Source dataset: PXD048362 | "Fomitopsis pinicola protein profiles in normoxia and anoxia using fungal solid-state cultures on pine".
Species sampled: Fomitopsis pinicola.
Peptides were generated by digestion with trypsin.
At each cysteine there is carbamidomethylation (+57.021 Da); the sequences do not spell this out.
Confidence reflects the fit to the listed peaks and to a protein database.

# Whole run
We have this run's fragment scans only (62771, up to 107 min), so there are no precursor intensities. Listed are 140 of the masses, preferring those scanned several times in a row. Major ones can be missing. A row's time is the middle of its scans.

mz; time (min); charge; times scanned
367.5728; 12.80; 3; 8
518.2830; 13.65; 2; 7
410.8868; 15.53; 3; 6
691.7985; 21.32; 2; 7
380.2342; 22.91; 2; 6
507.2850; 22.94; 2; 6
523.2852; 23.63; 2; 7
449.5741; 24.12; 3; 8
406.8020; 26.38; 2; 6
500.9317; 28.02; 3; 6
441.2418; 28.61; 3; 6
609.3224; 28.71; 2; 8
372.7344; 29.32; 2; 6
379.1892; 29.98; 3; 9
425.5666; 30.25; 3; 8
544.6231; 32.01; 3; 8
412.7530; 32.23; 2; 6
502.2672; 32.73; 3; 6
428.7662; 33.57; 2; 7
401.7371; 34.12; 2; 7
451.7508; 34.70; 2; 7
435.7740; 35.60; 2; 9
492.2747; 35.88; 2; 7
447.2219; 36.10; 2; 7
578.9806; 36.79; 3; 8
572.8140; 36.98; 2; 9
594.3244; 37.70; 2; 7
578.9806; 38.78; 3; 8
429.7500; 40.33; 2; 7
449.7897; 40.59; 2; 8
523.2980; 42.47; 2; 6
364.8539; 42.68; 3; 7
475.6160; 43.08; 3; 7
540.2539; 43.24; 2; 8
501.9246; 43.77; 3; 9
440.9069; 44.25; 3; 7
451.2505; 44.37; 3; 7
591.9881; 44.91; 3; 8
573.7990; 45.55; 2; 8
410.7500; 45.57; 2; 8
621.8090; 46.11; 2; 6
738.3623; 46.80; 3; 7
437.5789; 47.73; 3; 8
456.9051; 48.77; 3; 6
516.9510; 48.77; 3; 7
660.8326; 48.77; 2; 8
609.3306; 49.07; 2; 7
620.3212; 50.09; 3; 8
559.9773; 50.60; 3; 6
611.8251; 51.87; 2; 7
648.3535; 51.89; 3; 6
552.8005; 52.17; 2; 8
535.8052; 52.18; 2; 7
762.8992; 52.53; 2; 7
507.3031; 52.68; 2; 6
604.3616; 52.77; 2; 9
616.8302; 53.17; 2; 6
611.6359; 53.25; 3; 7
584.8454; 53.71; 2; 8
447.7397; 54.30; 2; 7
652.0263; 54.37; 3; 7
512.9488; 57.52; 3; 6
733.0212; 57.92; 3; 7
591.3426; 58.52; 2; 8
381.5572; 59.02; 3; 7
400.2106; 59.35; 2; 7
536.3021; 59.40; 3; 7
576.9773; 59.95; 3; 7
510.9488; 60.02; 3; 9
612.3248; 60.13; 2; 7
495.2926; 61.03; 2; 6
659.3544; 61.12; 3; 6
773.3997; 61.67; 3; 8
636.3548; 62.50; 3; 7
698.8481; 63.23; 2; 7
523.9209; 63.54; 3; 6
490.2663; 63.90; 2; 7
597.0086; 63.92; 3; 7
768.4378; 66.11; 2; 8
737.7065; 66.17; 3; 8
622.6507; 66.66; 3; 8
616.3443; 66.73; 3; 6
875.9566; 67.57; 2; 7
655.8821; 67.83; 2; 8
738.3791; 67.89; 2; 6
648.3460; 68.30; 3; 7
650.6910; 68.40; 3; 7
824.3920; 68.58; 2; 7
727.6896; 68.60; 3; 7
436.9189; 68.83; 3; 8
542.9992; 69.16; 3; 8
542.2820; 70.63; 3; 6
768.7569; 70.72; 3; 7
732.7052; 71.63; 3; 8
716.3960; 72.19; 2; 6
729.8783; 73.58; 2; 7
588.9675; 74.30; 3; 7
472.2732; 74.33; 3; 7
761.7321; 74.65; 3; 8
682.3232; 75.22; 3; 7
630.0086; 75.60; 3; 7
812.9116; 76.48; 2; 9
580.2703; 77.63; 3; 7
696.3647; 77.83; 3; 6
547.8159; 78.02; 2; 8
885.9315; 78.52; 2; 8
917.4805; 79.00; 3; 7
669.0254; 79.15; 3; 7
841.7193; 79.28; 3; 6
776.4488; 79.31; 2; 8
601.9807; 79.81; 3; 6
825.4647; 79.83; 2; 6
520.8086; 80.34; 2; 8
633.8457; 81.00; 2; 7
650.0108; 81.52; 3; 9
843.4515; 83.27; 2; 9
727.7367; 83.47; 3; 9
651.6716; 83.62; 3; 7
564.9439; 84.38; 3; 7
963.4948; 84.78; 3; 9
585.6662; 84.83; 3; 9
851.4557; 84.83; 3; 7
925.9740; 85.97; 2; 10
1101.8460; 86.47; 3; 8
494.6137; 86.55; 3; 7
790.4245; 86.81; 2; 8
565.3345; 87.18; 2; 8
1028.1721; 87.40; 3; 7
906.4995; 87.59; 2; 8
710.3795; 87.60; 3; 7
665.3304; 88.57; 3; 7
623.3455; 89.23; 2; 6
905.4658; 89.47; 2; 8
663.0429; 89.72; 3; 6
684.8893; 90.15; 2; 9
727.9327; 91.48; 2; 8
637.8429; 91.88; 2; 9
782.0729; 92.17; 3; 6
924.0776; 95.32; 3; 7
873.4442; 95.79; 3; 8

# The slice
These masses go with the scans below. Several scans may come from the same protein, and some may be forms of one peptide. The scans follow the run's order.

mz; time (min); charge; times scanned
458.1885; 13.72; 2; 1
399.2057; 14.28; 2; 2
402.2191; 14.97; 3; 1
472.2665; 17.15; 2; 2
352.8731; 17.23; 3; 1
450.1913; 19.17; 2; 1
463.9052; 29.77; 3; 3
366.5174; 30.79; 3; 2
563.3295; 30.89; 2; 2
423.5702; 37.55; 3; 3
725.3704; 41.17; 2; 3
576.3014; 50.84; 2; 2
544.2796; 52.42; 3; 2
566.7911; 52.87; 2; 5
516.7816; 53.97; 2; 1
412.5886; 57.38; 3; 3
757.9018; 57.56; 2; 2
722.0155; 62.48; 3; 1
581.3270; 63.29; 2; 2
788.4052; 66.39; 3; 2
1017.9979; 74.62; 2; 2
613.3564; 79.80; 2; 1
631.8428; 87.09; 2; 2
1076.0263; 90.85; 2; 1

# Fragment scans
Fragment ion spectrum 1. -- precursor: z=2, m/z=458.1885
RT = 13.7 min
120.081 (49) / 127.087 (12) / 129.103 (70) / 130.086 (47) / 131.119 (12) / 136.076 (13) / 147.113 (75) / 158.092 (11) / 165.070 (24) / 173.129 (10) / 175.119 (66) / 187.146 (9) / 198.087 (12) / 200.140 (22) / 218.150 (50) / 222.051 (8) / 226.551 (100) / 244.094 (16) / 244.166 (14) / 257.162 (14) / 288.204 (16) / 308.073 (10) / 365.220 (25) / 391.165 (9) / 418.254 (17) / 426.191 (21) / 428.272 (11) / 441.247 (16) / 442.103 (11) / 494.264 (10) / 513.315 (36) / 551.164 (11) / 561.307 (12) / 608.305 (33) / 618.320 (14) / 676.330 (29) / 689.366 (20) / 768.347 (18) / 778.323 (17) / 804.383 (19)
Interpretation: M[+15.9949]CNEFAK
Assignment confidence: very high, 99%
Source protein: tripeptidyl-peptidase II (FOMPIDRAFT_1158787, S8EJ40, Fomitopsis schrenkii)
Fragment ions: 147.113 is y1; 129.103 is y1-H2O; 218.150 is y2; 120.081 is imm. F; 130.086 is y1-NH3; 608.305 is y5; 365.220 is y3; 200.140 is y2-H2O; 426.191 is prec-CH4SO++; 768.347 is y6; 551.164 is b4; 308.073 is b2; 494.264 is y4; 391.165 is internal NEF

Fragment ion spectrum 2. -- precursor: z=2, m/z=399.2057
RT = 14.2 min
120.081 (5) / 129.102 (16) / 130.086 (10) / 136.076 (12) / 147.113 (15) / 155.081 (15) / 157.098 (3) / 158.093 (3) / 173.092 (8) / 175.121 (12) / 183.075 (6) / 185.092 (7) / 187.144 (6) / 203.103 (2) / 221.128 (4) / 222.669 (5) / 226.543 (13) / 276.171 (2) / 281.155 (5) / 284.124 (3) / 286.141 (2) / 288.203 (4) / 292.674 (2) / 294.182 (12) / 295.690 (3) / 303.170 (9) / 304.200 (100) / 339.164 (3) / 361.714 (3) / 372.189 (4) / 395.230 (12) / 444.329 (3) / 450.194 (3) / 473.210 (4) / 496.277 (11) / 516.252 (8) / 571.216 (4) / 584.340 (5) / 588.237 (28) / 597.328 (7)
Interpretation: EATTTFK
Assignment confidence: very high, 99%
Source protein: Metalloprotease (FOMPIDRAFT_159018, S8FVW8, Fomitopsis schrenkii)
Fragment ions: 129.102 is y1-H2O; 147.113 is y1; 395.230 is y3; 294.182 is y2; 496.277 is y4; 130.086 is y1-NH3; 173.092 is a2; 597.328 is y5; 183.075 is b2-H2O; 120.081 is imm. F; 284.124 is b3-H2O; 276.171 is y2-H2O

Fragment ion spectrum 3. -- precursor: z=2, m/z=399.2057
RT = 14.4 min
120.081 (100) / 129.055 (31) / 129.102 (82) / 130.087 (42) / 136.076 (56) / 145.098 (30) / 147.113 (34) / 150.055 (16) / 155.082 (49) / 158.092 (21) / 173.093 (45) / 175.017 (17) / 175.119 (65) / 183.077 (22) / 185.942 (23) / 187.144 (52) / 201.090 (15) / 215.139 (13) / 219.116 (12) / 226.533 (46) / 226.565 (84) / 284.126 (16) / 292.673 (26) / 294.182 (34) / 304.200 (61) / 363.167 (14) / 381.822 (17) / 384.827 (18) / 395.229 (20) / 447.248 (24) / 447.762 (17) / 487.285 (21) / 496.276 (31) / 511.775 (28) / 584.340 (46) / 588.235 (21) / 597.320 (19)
The same precursor as scan 2 and at about the same time. Shared peaks include scan 2's y1, y2, y3, y4 and y5.
Interpretation: EATTTFK
Assignment confidence: very high, 99%
Source protein: Metalloprotease (FOMPIDRAFT_159018, S8FVW8, Fomitopsis schrenkii)
Fragment ions: 120.081 is imm. F; 129.102 is y1-H2O; 173.093 is a2; 130.087 is y1-NH3; 147.113 is y1; 294.182 is y2; 496.276 is y4; 183.077 is b2-H2O; 395.229 is y3; 597.320 is y5; 284.126 is b3-H2O; 201.090 is b2

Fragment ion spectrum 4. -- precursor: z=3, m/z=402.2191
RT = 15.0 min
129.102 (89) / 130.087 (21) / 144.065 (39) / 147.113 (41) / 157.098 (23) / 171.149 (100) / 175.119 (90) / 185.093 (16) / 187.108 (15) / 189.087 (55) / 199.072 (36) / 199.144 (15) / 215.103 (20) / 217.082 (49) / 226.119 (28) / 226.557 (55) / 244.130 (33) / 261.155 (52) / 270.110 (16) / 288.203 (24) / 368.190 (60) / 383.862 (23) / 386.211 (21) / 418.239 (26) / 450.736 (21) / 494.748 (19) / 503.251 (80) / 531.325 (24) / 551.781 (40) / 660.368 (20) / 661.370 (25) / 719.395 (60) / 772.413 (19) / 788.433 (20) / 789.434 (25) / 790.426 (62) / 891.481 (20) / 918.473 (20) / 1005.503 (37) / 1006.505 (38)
Interpretation: VVDTASEDKLK
Assignment confidence: very high, 99%
Source protein: Flavin reductase like domain-containing protein (FOMPIDRAFT_1036692, S8E783, Fomitopsis schrenkii)
Fragment ions: 171.149 is a2; 129.102 is y1-H2O; 790.426 is y7; 719.395 is y6; 147.113 is y1; 1006.505 is y9; 130.087 is y1-NH3; 891.481 is y8; 494.748 is y9-H2O++; 199.144 is b2

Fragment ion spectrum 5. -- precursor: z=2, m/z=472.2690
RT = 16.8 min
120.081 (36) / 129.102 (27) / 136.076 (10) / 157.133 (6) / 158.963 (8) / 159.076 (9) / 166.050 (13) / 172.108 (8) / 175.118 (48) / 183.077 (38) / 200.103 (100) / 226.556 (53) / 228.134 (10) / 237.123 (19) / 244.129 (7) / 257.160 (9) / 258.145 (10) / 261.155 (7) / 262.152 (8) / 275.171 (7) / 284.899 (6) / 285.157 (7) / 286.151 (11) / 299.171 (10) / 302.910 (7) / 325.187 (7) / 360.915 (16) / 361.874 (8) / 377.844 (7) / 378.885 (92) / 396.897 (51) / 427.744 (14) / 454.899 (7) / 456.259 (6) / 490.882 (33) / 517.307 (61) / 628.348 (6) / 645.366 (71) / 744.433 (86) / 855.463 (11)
Interpretation: AQVQGVVSR
Assignment confidence: very high, 99%
Source protein: MICOS complex subunit (DAEQUDRAFT_768207, A0A165MVE6, Daedalea quercina)
Fragment ions: 200.103 is b2; 744.433 is y7; 645.366 is y6; 517.307 is y5; 175.118 is y1; 183.077 is b2-NH3; 427.744 is y8-H2O++; 855.463 is y8-NH3; 299.171 is b3; 228.134 is internal QV; 172.108 is a2; 262.152 is y2; 285.157 is internal VQG

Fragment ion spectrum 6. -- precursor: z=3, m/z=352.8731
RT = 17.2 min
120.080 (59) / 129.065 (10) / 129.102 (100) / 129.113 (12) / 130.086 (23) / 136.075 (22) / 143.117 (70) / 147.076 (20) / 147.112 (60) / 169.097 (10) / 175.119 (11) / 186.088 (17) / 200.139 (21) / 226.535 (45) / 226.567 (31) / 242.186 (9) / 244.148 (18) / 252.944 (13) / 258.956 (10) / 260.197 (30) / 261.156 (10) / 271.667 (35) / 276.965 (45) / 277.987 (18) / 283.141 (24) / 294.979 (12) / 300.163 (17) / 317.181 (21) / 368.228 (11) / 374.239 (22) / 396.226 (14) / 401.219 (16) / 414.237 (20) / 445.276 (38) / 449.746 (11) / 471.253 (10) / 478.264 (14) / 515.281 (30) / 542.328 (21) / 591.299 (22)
Interpretation: GLKDTPANIK
Assignment confidence: very high, 99%
Source protein: Flavin reductase like domain-containing protein (FOMPIDRAFT_1036692, S8E783, Fomitopsis schrenkii)
Fragment ions: 129.102 is y1-H2O; 143.117 is a2; 147.112 is y1; 445.276 is y4; 271.667 is y5++; 260.197 is y2; 515.281 is b5; 283.141 is internal PAN; 130.086 is y1-NH3; 374.239 is y3; 542.328 is y5; 414.237 is b4; 396.226 is b4-H2O; 242.186 is y2-H2O

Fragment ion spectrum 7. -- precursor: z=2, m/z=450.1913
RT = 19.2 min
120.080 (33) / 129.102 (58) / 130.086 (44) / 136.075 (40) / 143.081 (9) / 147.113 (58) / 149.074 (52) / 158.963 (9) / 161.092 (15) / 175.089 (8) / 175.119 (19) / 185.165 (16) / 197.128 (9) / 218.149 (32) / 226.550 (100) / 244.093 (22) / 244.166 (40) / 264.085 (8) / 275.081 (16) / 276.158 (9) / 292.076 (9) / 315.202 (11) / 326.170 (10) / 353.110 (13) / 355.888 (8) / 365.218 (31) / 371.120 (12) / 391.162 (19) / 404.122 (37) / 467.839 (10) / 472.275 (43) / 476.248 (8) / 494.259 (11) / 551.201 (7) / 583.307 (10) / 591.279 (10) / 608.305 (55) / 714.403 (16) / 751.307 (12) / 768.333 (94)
Relative to scan 1, this peptide measures about 15.99 Da lighter. Recurring here: scan 1's y1, y2, y3, y4, y5 and y6. Shifted by that mass: scan 1's b2 to 292.076.
Interpretation: MCNEFAK
Assignment confidence: very high, 99%
Source protein: tripeptidyl-peptidase II (FOMPIDRAFT_1158787, S8EJ40, Fomitopsis schrenkii)
Fragment ions: 768.333 is y6; 147.113 is y1; 129.102 is y1-H2O; 608.305 is y5; 130.086 is y1-NH3; 404.122 is internal CNE; 120.080 is imm. F; 218.149 is y2; 365.218 is y3; 391.162 is internal NEF; 751.307 is y6-NH3; 494.259 is y4; 591.279 is y5-NH3; 292.076 is b2; 264.085 is a2; 476.248 is y4-H2O

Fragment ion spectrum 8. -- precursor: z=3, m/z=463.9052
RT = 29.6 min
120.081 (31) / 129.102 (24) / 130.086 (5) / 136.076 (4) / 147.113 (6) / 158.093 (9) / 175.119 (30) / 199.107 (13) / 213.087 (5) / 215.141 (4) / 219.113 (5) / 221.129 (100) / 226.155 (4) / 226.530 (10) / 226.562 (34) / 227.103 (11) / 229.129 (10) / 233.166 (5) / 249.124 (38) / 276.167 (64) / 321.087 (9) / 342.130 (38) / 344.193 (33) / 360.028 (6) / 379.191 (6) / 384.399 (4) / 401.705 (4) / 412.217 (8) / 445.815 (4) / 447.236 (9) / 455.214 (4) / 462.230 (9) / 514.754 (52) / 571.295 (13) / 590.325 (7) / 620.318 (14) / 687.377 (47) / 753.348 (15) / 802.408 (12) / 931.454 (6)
Interpretation: TFIPEDPKADTR
Assignment confidence: very high, 99%
Source protein: Isoleucine--tRNA ligase, cytoplasmic (FOMPIDRAFT_38640, S8DYD4, Fomitopsis schrenkii)
Fragment ions: 221.129 is a2; 276.167 is y2; 514.754 is y9++; 687.377 is y6; 249.124 is b2; 342.130 is internal PED; 344.193 is y6++; 120.081 is imm. F; 175.119 is y1; 571.295 is y10++; 199.107 is internal PE-CO; 802.408 is y7; 227.103 is internal PE; 158.093 is y1-NH3; 462.230 is y4; 412.217 is internal DPKA; 590.325 is y5; 931.454 is y8; 213.087 is internal DP; 401.705 is y7++; 226.155 is internal PK; 455.214 is internal IPED

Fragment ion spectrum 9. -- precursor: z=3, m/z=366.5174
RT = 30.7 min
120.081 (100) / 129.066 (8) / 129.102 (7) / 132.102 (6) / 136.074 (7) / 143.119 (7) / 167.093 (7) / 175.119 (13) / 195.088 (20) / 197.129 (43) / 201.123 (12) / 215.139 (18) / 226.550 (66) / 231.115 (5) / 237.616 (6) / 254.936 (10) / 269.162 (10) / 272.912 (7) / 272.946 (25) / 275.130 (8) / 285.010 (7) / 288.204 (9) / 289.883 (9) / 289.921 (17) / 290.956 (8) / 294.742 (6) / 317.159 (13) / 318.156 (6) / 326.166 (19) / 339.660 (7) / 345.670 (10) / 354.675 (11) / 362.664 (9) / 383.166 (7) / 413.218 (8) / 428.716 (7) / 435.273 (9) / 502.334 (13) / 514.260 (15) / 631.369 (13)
Interpretation: ELFGHTGSHL
Assignment confidence: very high, 99%
Source protein: Metalloprotease (FOMPIDRAFT_159018, S8FVW8, Fomitopsis schrenkii)
Fragment ions: 120.081 is imm. F; 326.166 is y6++; 215.139 is a2; 514.260 is y5; 317.159 is y6-H2O++; 354.675 is y7++; 345.670 is y7-H2O++; 269.162 is y2; 413.218 is y4; 383.166 is internal HTGS; 132.102 is y1

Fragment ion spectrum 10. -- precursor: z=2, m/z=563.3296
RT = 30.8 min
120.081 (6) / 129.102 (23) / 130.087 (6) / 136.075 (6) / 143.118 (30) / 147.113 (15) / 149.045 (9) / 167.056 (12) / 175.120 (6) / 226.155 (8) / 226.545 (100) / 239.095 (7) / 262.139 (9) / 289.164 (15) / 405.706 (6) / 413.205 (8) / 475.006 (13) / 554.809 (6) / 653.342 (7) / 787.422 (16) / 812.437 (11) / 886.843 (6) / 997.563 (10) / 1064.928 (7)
Interpretation: KPLPSDLIDK
Assignment confidence: very high, 99%
Source protein: Metalloprotease (FOMPIDRAFT_159018, S8FVW8, Fomitopsis schrenkii)
Fragment ions: 129.102 is y1-H2O; 787.422 is y7; 147.113 is y1; 997.563 is y9; 262.139 is y2; 413.205 is internal LPSD; 226.155 is b2; 130.087 is y1-NH3

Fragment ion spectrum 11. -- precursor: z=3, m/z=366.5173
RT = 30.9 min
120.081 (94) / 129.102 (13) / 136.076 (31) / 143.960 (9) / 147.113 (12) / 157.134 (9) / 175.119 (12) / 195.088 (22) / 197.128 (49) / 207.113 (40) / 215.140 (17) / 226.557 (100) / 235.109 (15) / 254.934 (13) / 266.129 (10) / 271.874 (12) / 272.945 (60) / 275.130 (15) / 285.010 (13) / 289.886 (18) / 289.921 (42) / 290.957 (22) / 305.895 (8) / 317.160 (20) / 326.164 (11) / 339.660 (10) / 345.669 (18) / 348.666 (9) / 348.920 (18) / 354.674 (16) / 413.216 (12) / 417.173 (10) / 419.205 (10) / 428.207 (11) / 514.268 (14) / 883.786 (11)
The same precursor as scan 9 and at about the same time. The peaks in common include that scan's y4, y5, y6++ and y7++.
Interpretation: ELFGHTGSHL
Assignment confidence: very high, 99%
Source protein: Metalloprotease (FOMPIDRAFT_159018, S8FVW8, Fomitopsis schrenkii)
Fragment ions: 120.081 is imm. F; 207.113 is y4++; 317.160 is y6-H2O++; 345.669 is y7-H2O++; 215.140 is a2; 354.674 is y7++; 514.268 is y5; 413.216 is y4; 326.164 is y6++; 428.207 is y8++; 419.205 is y8-H2O++

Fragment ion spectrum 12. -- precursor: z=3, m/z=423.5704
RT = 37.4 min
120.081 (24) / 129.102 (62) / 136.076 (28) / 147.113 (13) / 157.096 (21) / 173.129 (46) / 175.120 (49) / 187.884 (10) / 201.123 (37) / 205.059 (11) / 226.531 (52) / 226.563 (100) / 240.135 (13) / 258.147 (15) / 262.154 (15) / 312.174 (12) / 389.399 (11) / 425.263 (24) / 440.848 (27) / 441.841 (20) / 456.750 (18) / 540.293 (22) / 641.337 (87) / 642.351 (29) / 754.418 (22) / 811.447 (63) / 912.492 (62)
Interpretation: LSGVTGITDLHR
Assignment confidence: very high, 99%
Source protein: Isoleucine--tRNA ligase, cytoplasmic (FOMPIDRAFT_38640, S8DYD4, Fomitopsis schrenkii)
Fragment ions: 641.337 is y5; 811.447 is y7; 912.492 is y8; 129.102 is internal GV-CO; 175.120 is y1; 173.129 is a2; 201.123 is b2; 425.263 is y3; 540.293 is y4; 754.418 is y6; 157.096 is internal GV; 456.750 is y8++; 258.147 is b3; 240.135 is b3-H2O; 312.174 is y2

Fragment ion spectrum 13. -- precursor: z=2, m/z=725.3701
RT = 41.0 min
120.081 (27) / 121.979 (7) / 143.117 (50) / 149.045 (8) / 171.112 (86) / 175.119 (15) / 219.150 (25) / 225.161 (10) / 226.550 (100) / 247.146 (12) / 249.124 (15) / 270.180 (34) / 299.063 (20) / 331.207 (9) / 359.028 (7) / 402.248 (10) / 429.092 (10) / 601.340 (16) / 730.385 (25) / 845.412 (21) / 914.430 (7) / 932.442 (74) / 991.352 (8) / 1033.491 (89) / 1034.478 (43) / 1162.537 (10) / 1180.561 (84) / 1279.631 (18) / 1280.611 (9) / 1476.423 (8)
Interpretation: AVVFTSDEQAAGVR
Assignment confidence: very high, 99%
Source protein: Isoleucine--tRNA ligase, cytoplasmic (FOMPIDRAFT_38640, S8DYD4, Fomitopsis schrenkii)
Fragment ions: 1033.491 is y10; 171.112 is b2; 1180.561 is y11; 932.442 is y9; 143.117 is a2; 270.180 is b3; 120.081 is imm. F; 219.150 is internal VF-CO; 730.385 is y7; 845.412 is y8; 1279.631 is y12; 601.340 is y6; 175.119 is y1; 249.124 is internal FT; 247.146 is internal VF; 402.248 is y4; 1162.537 is y11-H2O; 331.207 is y3; 914.430 is y9-H2O

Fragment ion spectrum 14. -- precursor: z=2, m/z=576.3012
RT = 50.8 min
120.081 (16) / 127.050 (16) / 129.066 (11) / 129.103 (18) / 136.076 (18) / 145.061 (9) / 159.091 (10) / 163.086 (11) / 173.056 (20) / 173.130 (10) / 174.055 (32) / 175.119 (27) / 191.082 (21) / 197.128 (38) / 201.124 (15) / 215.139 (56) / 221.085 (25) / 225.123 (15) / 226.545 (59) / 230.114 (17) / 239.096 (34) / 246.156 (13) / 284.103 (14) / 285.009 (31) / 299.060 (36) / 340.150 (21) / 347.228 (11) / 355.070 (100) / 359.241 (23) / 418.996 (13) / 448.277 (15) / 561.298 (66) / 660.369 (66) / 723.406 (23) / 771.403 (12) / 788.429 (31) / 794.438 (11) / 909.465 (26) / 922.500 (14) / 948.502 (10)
Interpretation: EIDAFQTSLK
Assignment confidence: very high, 99%
Source protein: Isoleucine--tRNA ligase, cytoplasmic (FOMPIDRAFT_38640, S8DYD4, Fomitopsis schrenkii)
Fragment ions: 215.139 is a2; 909.465 is y8; 723.406 is y6; 340.150 is b3-H2O; 129.103 is y1-H2O; 120.081 is imm. F; 448.277 is y4; 225.123 is b2-H2O; 794.438 is y7; 347.228 is y3

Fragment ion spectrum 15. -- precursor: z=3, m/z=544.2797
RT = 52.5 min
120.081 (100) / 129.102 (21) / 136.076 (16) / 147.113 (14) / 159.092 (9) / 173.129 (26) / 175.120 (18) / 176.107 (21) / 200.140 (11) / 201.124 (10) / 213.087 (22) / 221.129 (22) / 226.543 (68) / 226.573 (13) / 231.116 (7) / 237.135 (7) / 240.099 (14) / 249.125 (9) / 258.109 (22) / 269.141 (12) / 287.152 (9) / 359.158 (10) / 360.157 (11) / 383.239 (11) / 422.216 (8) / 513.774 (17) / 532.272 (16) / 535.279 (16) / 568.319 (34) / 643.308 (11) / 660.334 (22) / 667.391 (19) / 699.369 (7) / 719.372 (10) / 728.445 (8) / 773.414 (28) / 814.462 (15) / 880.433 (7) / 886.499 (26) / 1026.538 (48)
Interpretation: FTEQVPDFVGQHVK
Assignment confidence: very high, 99%
Source protein: Isoleucine--tRNA ligase, cytoplasmic (FOMPIDRAFT_38640, S8DYD4, Fomitopsis schrenkii)
Fragment ions: 120.081 is imm. F; 1026.538 is y9; 568.319 is y5; 221.129 is a2; 129.102 is y1-H2O; 667.391 is y6; 513.774 is y9++; 814.462 is y7; 147.113 is y1; 360.157 is b3-H2O; 383.239 is y3; 359.158 is internal TEQ; 249.125 is b2; 422.216 is internal VGQH; 231.116 is b2-H2O

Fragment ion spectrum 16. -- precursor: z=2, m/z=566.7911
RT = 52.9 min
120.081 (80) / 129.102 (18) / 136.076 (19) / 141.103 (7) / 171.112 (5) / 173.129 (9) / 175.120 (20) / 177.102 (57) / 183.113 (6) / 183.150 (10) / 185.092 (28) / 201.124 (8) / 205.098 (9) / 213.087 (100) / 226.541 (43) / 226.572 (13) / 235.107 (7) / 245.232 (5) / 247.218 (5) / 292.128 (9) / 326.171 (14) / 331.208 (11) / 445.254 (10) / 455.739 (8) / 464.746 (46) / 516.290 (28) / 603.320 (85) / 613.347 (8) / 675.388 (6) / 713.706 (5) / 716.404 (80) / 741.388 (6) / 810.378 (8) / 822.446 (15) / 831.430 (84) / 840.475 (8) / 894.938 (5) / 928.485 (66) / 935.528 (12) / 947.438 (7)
Interpretation: GFPDLSANGVR
Assignment confidence: very high, 99%
Source protein: tripeptidyl-peptidase II (FOMPIDRAFT_1158787, S8EJ40, Fomitopsis schrenkii)
Fragment ions: 213.087 is internal PD; 603.320 is y6; 831.430 is y8; 716.404 is y7; 120.081 is imm. F; 928.485 is y9; 177.102 is a2; 464.746 is y9++; 185.092 is internal PD-CO; 516.290 is y5; 175.120 is y1; 326.171 is internal PDL; 331.208 is y3; 445.254 is y4; 205.098 is b2; 173.129 is internal LS-CO; 455.739 is y9-H2O++; 201.124 is internal LS; 183.113 is internal LS-H2O

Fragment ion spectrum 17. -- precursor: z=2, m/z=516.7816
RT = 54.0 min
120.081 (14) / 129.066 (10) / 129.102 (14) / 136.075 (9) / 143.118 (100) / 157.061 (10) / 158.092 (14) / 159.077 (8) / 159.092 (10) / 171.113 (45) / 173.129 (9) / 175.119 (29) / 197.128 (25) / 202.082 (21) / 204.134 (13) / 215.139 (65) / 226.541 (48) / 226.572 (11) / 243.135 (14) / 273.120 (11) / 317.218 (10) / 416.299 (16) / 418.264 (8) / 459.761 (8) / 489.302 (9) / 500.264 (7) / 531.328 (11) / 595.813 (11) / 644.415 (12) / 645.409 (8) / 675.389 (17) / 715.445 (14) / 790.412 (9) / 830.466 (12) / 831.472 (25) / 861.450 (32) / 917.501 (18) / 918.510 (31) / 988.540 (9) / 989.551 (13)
Interpretation: AVADWATLGK selected as M+1
Assignment confidence: very high, 99%
Source protein: Isoleucine--tRNA ligase, cytoplasmic (FOMPIDRAFT_38640, S8DYD4, Fomitopsis schrenkii)
Fragment ions: 143.118 is a2; 171.113 is b2; 861.450 is y8; 675.389 is y6; 129.102 is y1-H2O; 204.134 is y2; 159.092 is imm. W; 317.218 is y3; 489.302 is y5; 790.412 is y7; 418.264 is y4

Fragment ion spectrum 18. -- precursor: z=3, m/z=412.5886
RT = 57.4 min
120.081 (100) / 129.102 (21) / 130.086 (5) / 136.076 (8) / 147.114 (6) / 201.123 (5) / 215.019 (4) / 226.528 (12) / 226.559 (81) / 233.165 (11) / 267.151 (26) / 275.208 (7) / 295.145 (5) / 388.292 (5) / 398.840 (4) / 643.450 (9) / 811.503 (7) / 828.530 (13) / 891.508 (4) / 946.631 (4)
Interpretation: FFLGQAALLKK
Assignment confidence: very high, 99%
Source protein: Isoleucine--tRNA ligase, cytoplasmic (FOMPIDRAFT_38640, S8DYD4, Fomitopsis schrenkii)
Fragment ions: 120.081 is imm. F; 267.151 is a2; 129.102 is y1-H2O; 828.530 is y8; 643.450 is y6; 811.503 is y8-NH3; 275.208 is y2; 147.114 is y1; 388.292 is y3; 130.086 is y1-NH3; 295.145 is b2

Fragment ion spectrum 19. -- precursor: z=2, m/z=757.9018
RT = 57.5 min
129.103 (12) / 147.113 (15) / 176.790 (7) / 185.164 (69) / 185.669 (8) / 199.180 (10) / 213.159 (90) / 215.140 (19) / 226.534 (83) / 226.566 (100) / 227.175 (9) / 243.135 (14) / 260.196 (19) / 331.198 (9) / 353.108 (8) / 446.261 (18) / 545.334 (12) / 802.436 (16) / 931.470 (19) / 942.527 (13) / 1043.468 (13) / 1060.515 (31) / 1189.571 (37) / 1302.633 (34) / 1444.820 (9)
Interpretation: VLIEEEQEVADIK
Assignment confidence: very high, 99%
Source protein: Isoleucine--tRNA ligase, cytoplasmic (FOMPIDRAFT_38640, S8DYD4, Fomitopsis schrenkii)
Fragment ions: 213.159 is b2; 185.164 is a2; 1189.571 is y10; 1302.633 is y11; 1060.515 is y9; 215.140 is internal IE-CO; 260.196 is y2; 931.470 is y8; 446.261 is y4; 802.436 is y7; 147.113 is y1; 243.135 is internal IE; 545.334 is y5; 129.103 is y1-H2O; 199.180 is internal LI-CO; 227.175 is internal LI

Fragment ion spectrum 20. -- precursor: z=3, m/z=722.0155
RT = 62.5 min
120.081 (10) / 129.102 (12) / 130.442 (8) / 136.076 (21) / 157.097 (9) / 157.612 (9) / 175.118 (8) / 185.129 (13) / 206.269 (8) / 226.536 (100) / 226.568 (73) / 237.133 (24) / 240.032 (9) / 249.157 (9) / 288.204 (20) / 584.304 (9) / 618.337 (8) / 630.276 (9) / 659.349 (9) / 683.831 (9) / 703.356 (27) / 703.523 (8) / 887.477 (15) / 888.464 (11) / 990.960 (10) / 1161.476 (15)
Interpretation: VHTDKESTDYTALWNDLR
Assignment confidence: high, 90%
Source protein: Metalloprotease (FOMPIDRAFT_159018, S8FVW8, Fomitopsis schrenkii)
Fragment ions: 703.356 is y5; 237.133 is b2; 136.076 is imm. Y; 288.204 is y2; 887.477 is y7; 630.276 is b11-H2O++; 175.118 is y1

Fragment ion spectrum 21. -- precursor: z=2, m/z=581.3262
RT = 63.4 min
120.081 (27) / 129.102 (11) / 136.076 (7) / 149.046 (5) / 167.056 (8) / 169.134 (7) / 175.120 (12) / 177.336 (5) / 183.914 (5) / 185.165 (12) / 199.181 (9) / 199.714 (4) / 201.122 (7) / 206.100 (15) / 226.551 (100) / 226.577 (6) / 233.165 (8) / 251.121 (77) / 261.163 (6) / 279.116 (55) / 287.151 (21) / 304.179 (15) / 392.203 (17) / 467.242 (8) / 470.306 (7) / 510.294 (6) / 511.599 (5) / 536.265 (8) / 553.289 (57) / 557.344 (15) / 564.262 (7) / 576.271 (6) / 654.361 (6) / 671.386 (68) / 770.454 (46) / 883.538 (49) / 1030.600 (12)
Interpretation: MFLVNSPVVR
Assignment confidence: very high, 99%
Source protein: Isoleucine--tRNA ligase, cytoplasmic (FOMPIDRAFT_38640, S8DYD4, Fomitopsis schrenkii)
Fragment ions: 251.121 is a2; 671.386 is y6; 279.116 is b2; 883.538 is y8; 770.454 is y7; 120.081 is imm. F; 392.203 is b3; 557.344 is y5; 175.120 is y1; 1030.600 is y9; 233.165 is internal FL-CO; 470.306 is y4; 261.163 is internal FL; 654.361 is y6-NH3

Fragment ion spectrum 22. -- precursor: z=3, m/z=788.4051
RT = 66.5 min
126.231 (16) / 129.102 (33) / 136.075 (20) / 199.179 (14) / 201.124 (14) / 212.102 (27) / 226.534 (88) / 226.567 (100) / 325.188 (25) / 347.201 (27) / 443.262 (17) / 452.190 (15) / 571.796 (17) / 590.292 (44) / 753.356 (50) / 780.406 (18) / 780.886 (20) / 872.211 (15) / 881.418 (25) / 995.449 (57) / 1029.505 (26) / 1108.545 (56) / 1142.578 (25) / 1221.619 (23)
Interpretation: SLKNYPDPNLIINQYGADATR
Assignment confidence: very high, 99%
Source protein: Isoleucine--tRNA ligase, cytoplasmic (FOMPIDRAFT_38640, S8DYD4, Fomitopsis schrenkii)
Fragment ions: 995.449 is y9; 1108.545 is y10; 753.356 is y7; 590.292 is y6; 212.102 is internal PN; 347.201 is y3; 1029.505 is b9; 881.418 is y8; 325.188 is internal PNL; 1142.578 is b10; 1221.619 is y11; 136.075 is imm. Y; 443.262 is b4; 571.796 is b10++; 201.124 is b2

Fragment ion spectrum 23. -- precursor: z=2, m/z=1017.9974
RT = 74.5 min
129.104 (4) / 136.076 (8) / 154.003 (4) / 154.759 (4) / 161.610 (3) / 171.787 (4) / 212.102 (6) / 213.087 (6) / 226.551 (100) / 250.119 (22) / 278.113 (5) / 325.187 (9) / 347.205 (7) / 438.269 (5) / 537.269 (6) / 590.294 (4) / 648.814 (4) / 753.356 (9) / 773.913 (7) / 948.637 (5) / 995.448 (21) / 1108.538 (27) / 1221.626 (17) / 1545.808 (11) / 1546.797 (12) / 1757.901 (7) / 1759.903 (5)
Against scan 22, this peptide measures about 328.21 Da lighter. Recurring here: scan 22's y3, y6, y7, y9, y10 and y11.
Interpretation: NYPDPNLIINQYGADATR
Assignment confidence: high, 90%
Source protein: Isoleucine--tRNA ligase, cytoplasmic (FOMPIDRAFT_38640, S8DYD4, Fomitopsis schrenkii)
Fragment ions: 1108.538 is y10; 250.119 is a2; 995.448 is y9; 1221.626 is y11; 1545.808 is y14; 325.187 is internal PNL; 753.356 is y7; 136.076 is imm. Y; 1757.901 is y16; 347.205 is y3; 213.087 is internal PD; 212.102 is internal PN; 537.269 is internal PDPNL; 278.113 is b2; 438.269 is internal PNLI; 590.294 is y6

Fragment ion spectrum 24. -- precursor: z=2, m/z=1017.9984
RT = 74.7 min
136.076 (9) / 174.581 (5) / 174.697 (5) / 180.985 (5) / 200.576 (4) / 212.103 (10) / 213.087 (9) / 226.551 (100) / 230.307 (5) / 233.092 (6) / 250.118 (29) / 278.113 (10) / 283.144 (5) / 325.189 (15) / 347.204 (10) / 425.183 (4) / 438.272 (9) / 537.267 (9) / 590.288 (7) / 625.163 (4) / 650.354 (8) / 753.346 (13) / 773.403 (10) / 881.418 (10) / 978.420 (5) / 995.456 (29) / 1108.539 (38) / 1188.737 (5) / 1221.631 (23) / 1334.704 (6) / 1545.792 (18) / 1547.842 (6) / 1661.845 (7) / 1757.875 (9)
The same precursor as scan 23 and at about the same time. The peaks in common include scan 23's y3, y6, y7, y9, y10, y11, y14 and y16.
Interpretation: NYPDPNLIINQYGADATR
Assignment confidence: very high, 99%
Source protein: Isoleucine--tRNA ligase, cytoplasmic (FOMPIDRAFT_38640, S8DYD4, Fomitopsis schrenkii)
Fragment ions: 1108.539 is y10; 995.456 is y9; 250.118 is a2; 1221.631 is y11; 1545.792 is y14; 325.189 is internal PNL; 753.346 is y7; 347.204 is y3; 773.403 is y14++; 212.103 is internal PN; 881.418 is y8; 278.113 is b2; 1757.875 is y16; 537.267 is internal PDPNL; 438.272 is internal PNLI; 136.076 is imm. Y; 213.087 is internal PD; 650.354 is internal PDPNLI; 590.288 is y6; 1334.704 is y12; 978.420 is y9-NH3

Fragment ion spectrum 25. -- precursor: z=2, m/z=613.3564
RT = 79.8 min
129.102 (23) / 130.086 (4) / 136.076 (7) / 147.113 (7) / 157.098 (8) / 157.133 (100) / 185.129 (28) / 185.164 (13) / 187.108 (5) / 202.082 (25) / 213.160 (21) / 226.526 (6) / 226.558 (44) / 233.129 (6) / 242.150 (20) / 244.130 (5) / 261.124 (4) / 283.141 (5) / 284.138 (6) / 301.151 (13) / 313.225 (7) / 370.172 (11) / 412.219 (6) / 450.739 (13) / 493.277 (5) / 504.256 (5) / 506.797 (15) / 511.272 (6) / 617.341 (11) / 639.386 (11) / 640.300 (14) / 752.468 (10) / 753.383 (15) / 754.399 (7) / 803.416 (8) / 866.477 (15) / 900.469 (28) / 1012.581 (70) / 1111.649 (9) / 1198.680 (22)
Interpretation: VLLPWLNSQR
Assignment confidence: very high, 99%
Source protein: Isoleucine--tRNA ligase, cytoplasmic (FOMPIDRAFT_38640, S8DYD4, Fomitopsis schrenkii)
Fragment ions: 900.469 is y7; 213.160 is b2; 185.164 is a2; 450.739 is y7++; 617.341 is y5; 803.416 is y6; 504.256 is y4

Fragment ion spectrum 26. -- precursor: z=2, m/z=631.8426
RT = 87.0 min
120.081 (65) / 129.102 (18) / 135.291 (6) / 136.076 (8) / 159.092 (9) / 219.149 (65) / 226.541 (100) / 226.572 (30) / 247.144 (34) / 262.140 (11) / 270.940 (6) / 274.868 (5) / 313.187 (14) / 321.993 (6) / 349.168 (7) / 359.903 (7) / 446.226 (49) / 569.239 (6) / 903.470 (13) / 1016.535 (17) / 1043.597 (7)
Interpretation: FVLSLAWPSKD
Assignment confidence: very high, 99%
Source protein: Isoleucine--tRNA ligase, cytoplasmic (FOMPIDRAFT_38640, S8DYD4, Fomitopsis schrenkii)
Fragment ions: 219.149 is a2; 120.081 is imm. F; 446.226 is y4; 247.144 is b2; 1016.535 is y9; 313.187 is internal PSK; 903.470 is y8; 262.140 is y2; 159.092 is imm. W; 349.168 is y3

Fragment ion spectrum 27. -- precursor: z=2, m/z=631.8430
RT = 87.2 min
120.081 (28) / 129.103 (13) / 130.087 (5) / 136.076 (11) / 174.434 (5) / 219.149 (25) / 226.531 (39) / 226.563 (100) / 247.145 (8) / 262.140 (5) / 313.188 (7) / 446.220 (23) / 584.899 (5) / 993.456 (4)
Same precursor as scan 26 and at about the same time. Shared peaks include that scan's b2, y2 and y4.
Interpretation: FVLSLAWPSKD
Assignment confidence: high, 90%
Source protein: Isoleucine--tRNA ligase, cytoplasmic (FOMPIDRAFT_38640, S8DYD4, Fomitopsis schrenkii)
Fragment ions: 120.081 is imm. F; 219.149 is a2; 446.220 is y4; 247.145 is b2; 313.188 is internal PSK; 262.140 is y2

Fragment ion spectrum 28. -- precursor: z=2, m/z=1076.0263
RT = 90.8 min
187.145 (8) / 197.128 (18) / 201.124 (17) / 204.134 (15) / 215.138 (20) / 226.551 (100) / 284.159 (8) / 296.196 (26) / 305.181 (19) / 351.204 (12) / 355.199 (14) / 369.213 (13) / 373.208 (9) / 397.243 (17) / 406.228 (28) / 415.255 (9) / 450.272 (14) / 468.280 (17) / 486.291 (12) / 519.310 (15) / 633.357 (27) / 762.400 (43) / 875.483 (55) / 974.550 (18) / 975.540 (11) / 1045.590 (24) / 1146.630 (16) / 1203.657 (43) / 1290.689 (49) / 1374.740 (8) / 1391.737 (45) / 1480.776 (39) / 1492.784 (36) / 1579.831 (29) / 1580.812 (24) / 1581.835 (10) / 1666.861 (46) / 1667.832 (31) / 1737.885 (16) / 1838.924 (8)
Interpretation: TMSSYTPFLTENLYQSLR
Assignment confidence: low, 60%
Source protein: Isoleucine--tRNA ligase, cytoplasmic (FOMPIDRAFT_38640, S8DYD4, Fomitopsis schrenkii), if the peptide is right
Fragment ions: 875.483 is y7-H2O; 762.400 is y6-NH3; 1480.776 is y12; 1581.835 is y13
Likely interfering peptide: LTVTASSTTSGTAVIENLTTGK (2+), giving 204.134 is y2; 215.138 is b2; 305.181 is y3; 406.228 is y4; 415.255 is b4; 486.291 is b5; 519.310 is y5; 633.357 is y6; 974.550 is y9; 1045.590 is y10; 1146.630 is y11; 1203.657 is y12; 1290.689 is y13; 1391.737 is y14; 1492.784 is y15; 1737.885 is y18; 1838.924 is y19

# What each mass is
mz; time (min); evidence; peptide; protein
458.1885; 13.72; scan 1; M[+15.9949]CNEFAK; tripeptidyl-peptidase II (S8EJ40)
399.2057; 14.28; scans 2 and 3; EATTTFK; Metalloprotease (S8FVW8)
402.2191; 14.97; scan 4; VVDTASEDKLK; Flavin reductase like domain-containing protein (S8E783)
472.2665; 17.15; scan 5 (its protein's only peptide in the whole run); AQVQGVVSR; MICOS complex subunit (A0A165MVE6) (rests on one peptide)
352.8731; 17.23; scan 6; GLKDTPANIK; Flavin reductase like domain-containing protein (S8E783)
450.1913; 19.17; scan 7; MCNEFAK; tripeptidyl-peptidase II (S8EJ40)
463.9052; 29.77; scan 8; TFIPEDPKADTR; Isoleucine--tRNA ligase, cytoplasmic (S8DYD4)
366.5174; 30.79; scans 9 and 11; ELFGHTGSHL; Metalloprotease (S8FVW8)
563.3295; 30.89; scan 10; KPLPSDLIDK; Metalloprotease (S8FVW8)
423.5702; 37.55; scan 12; LSGVTGITDLHR; Isoleucine--tRNA ligase, cytoplasmic (S8DYD4)
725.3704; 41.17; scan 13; AVVFTSDEQAAGVR; Isoleucine--tRNA ligase, cytoplasmic (S8DYD4)
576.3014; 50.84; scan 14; EIDAFQTSLK; Isoleucine--tRNA ligase, cytoplasmic (S8DYD4)
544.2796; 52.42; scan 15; FTEQVPDFVGQHVK; Isoleucine--tRNA ligase, cytoplasmic (S8DYD4)
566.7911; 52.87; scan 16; GFPDLSANGVR; tripeptidyl-peptidase II (S8EJ40)
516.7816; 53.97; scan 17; AVADWATLGK selected as M+1; Isoleucine--tRNA ligase, cytoplasmic (S8DYD4)
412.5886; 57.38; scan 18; FFLGQAALLKK; Isoleucine--tRNA ligase, cytoplasmic (S8DYD4)
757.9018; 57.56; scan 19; VLIEEEQEVADIK; Isoleucine--tRNA ligase, cytoplasmic (S8DYD4)
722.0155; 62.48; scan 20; VHTDKESTDYTALWNDLR; Metalloprotease (S8FVW8)
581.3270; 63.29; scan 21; MFLVNSPVVR; Isoleucine--tRNA ligase, cytoplasmic (S8DYD4)
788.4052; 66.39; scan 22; SLKNYPDPNLIINQYGADATR; Isoleucine--tRNA ligase, cytoplasmic (S8DYD4)
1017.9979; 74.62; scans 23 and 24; NYPDPNLIINQYGADATR; Isoleucine--tRNA ligase, cytoplasmic (S8DYD4)
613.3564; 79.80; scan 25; VLLPWLNSQR; Isoleucine--tRNA ligase, cytoplasmic (S8DYD4)
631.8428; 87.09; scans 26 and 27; FVLSLAWPSKD; Isoleucine--tRNA ligase, cytoplasmic (S8DYD4)
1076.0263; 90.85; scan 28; TMSSYTPFLTENLYQSLR (uncertain); Isoleucine--tRNA ligase, cytoplasmic (S8DYD4), if the peptide is right

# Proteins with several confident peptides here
- Scans 1, 7 and 16: 2 peptides of tripeptidyl-peptidase II (FOMPIDRAFT_1158787, S8EJ40, Fomitopsis schrenkii). These scans cover residues 405-411 and 528-538 of its 639 residues.
- Scans 2, 3, 9, 10, 11 and 20: 4 peptides of Metalloprotease (FOMPIDRAFT_159018, S8FVW8, Fomitopsis schrenkii). These scans cover residues 613-622, 648-672 and 758-767 of its 767 residues.
- Scans 4 and 6: 2 peptides of Flavin reductase like domain-containing protein (FOMPIDRAFT_1036692, S8E783, Fomitopsis schrenkii). These scans cover residues 49-59 and 111-120 of its 264 residues.
- Scans 8, 12, 13, 14, 15, 17, 18, 19, 21, 22, 23, 24, 25, 26 and 27: 13 peptides of Isoleucine--tRNA ligase, cytoplasmic (FOMPIDRAFT_38640, S8DYD4, Fomitopsis schrenkii). These scans cover residues 27-36, 363-376, 495-506, 610-640, 658-678, 791-802, 881-894, 897-906 and 1059-1082 of its 1082 residues. Scan 28 may belong here too.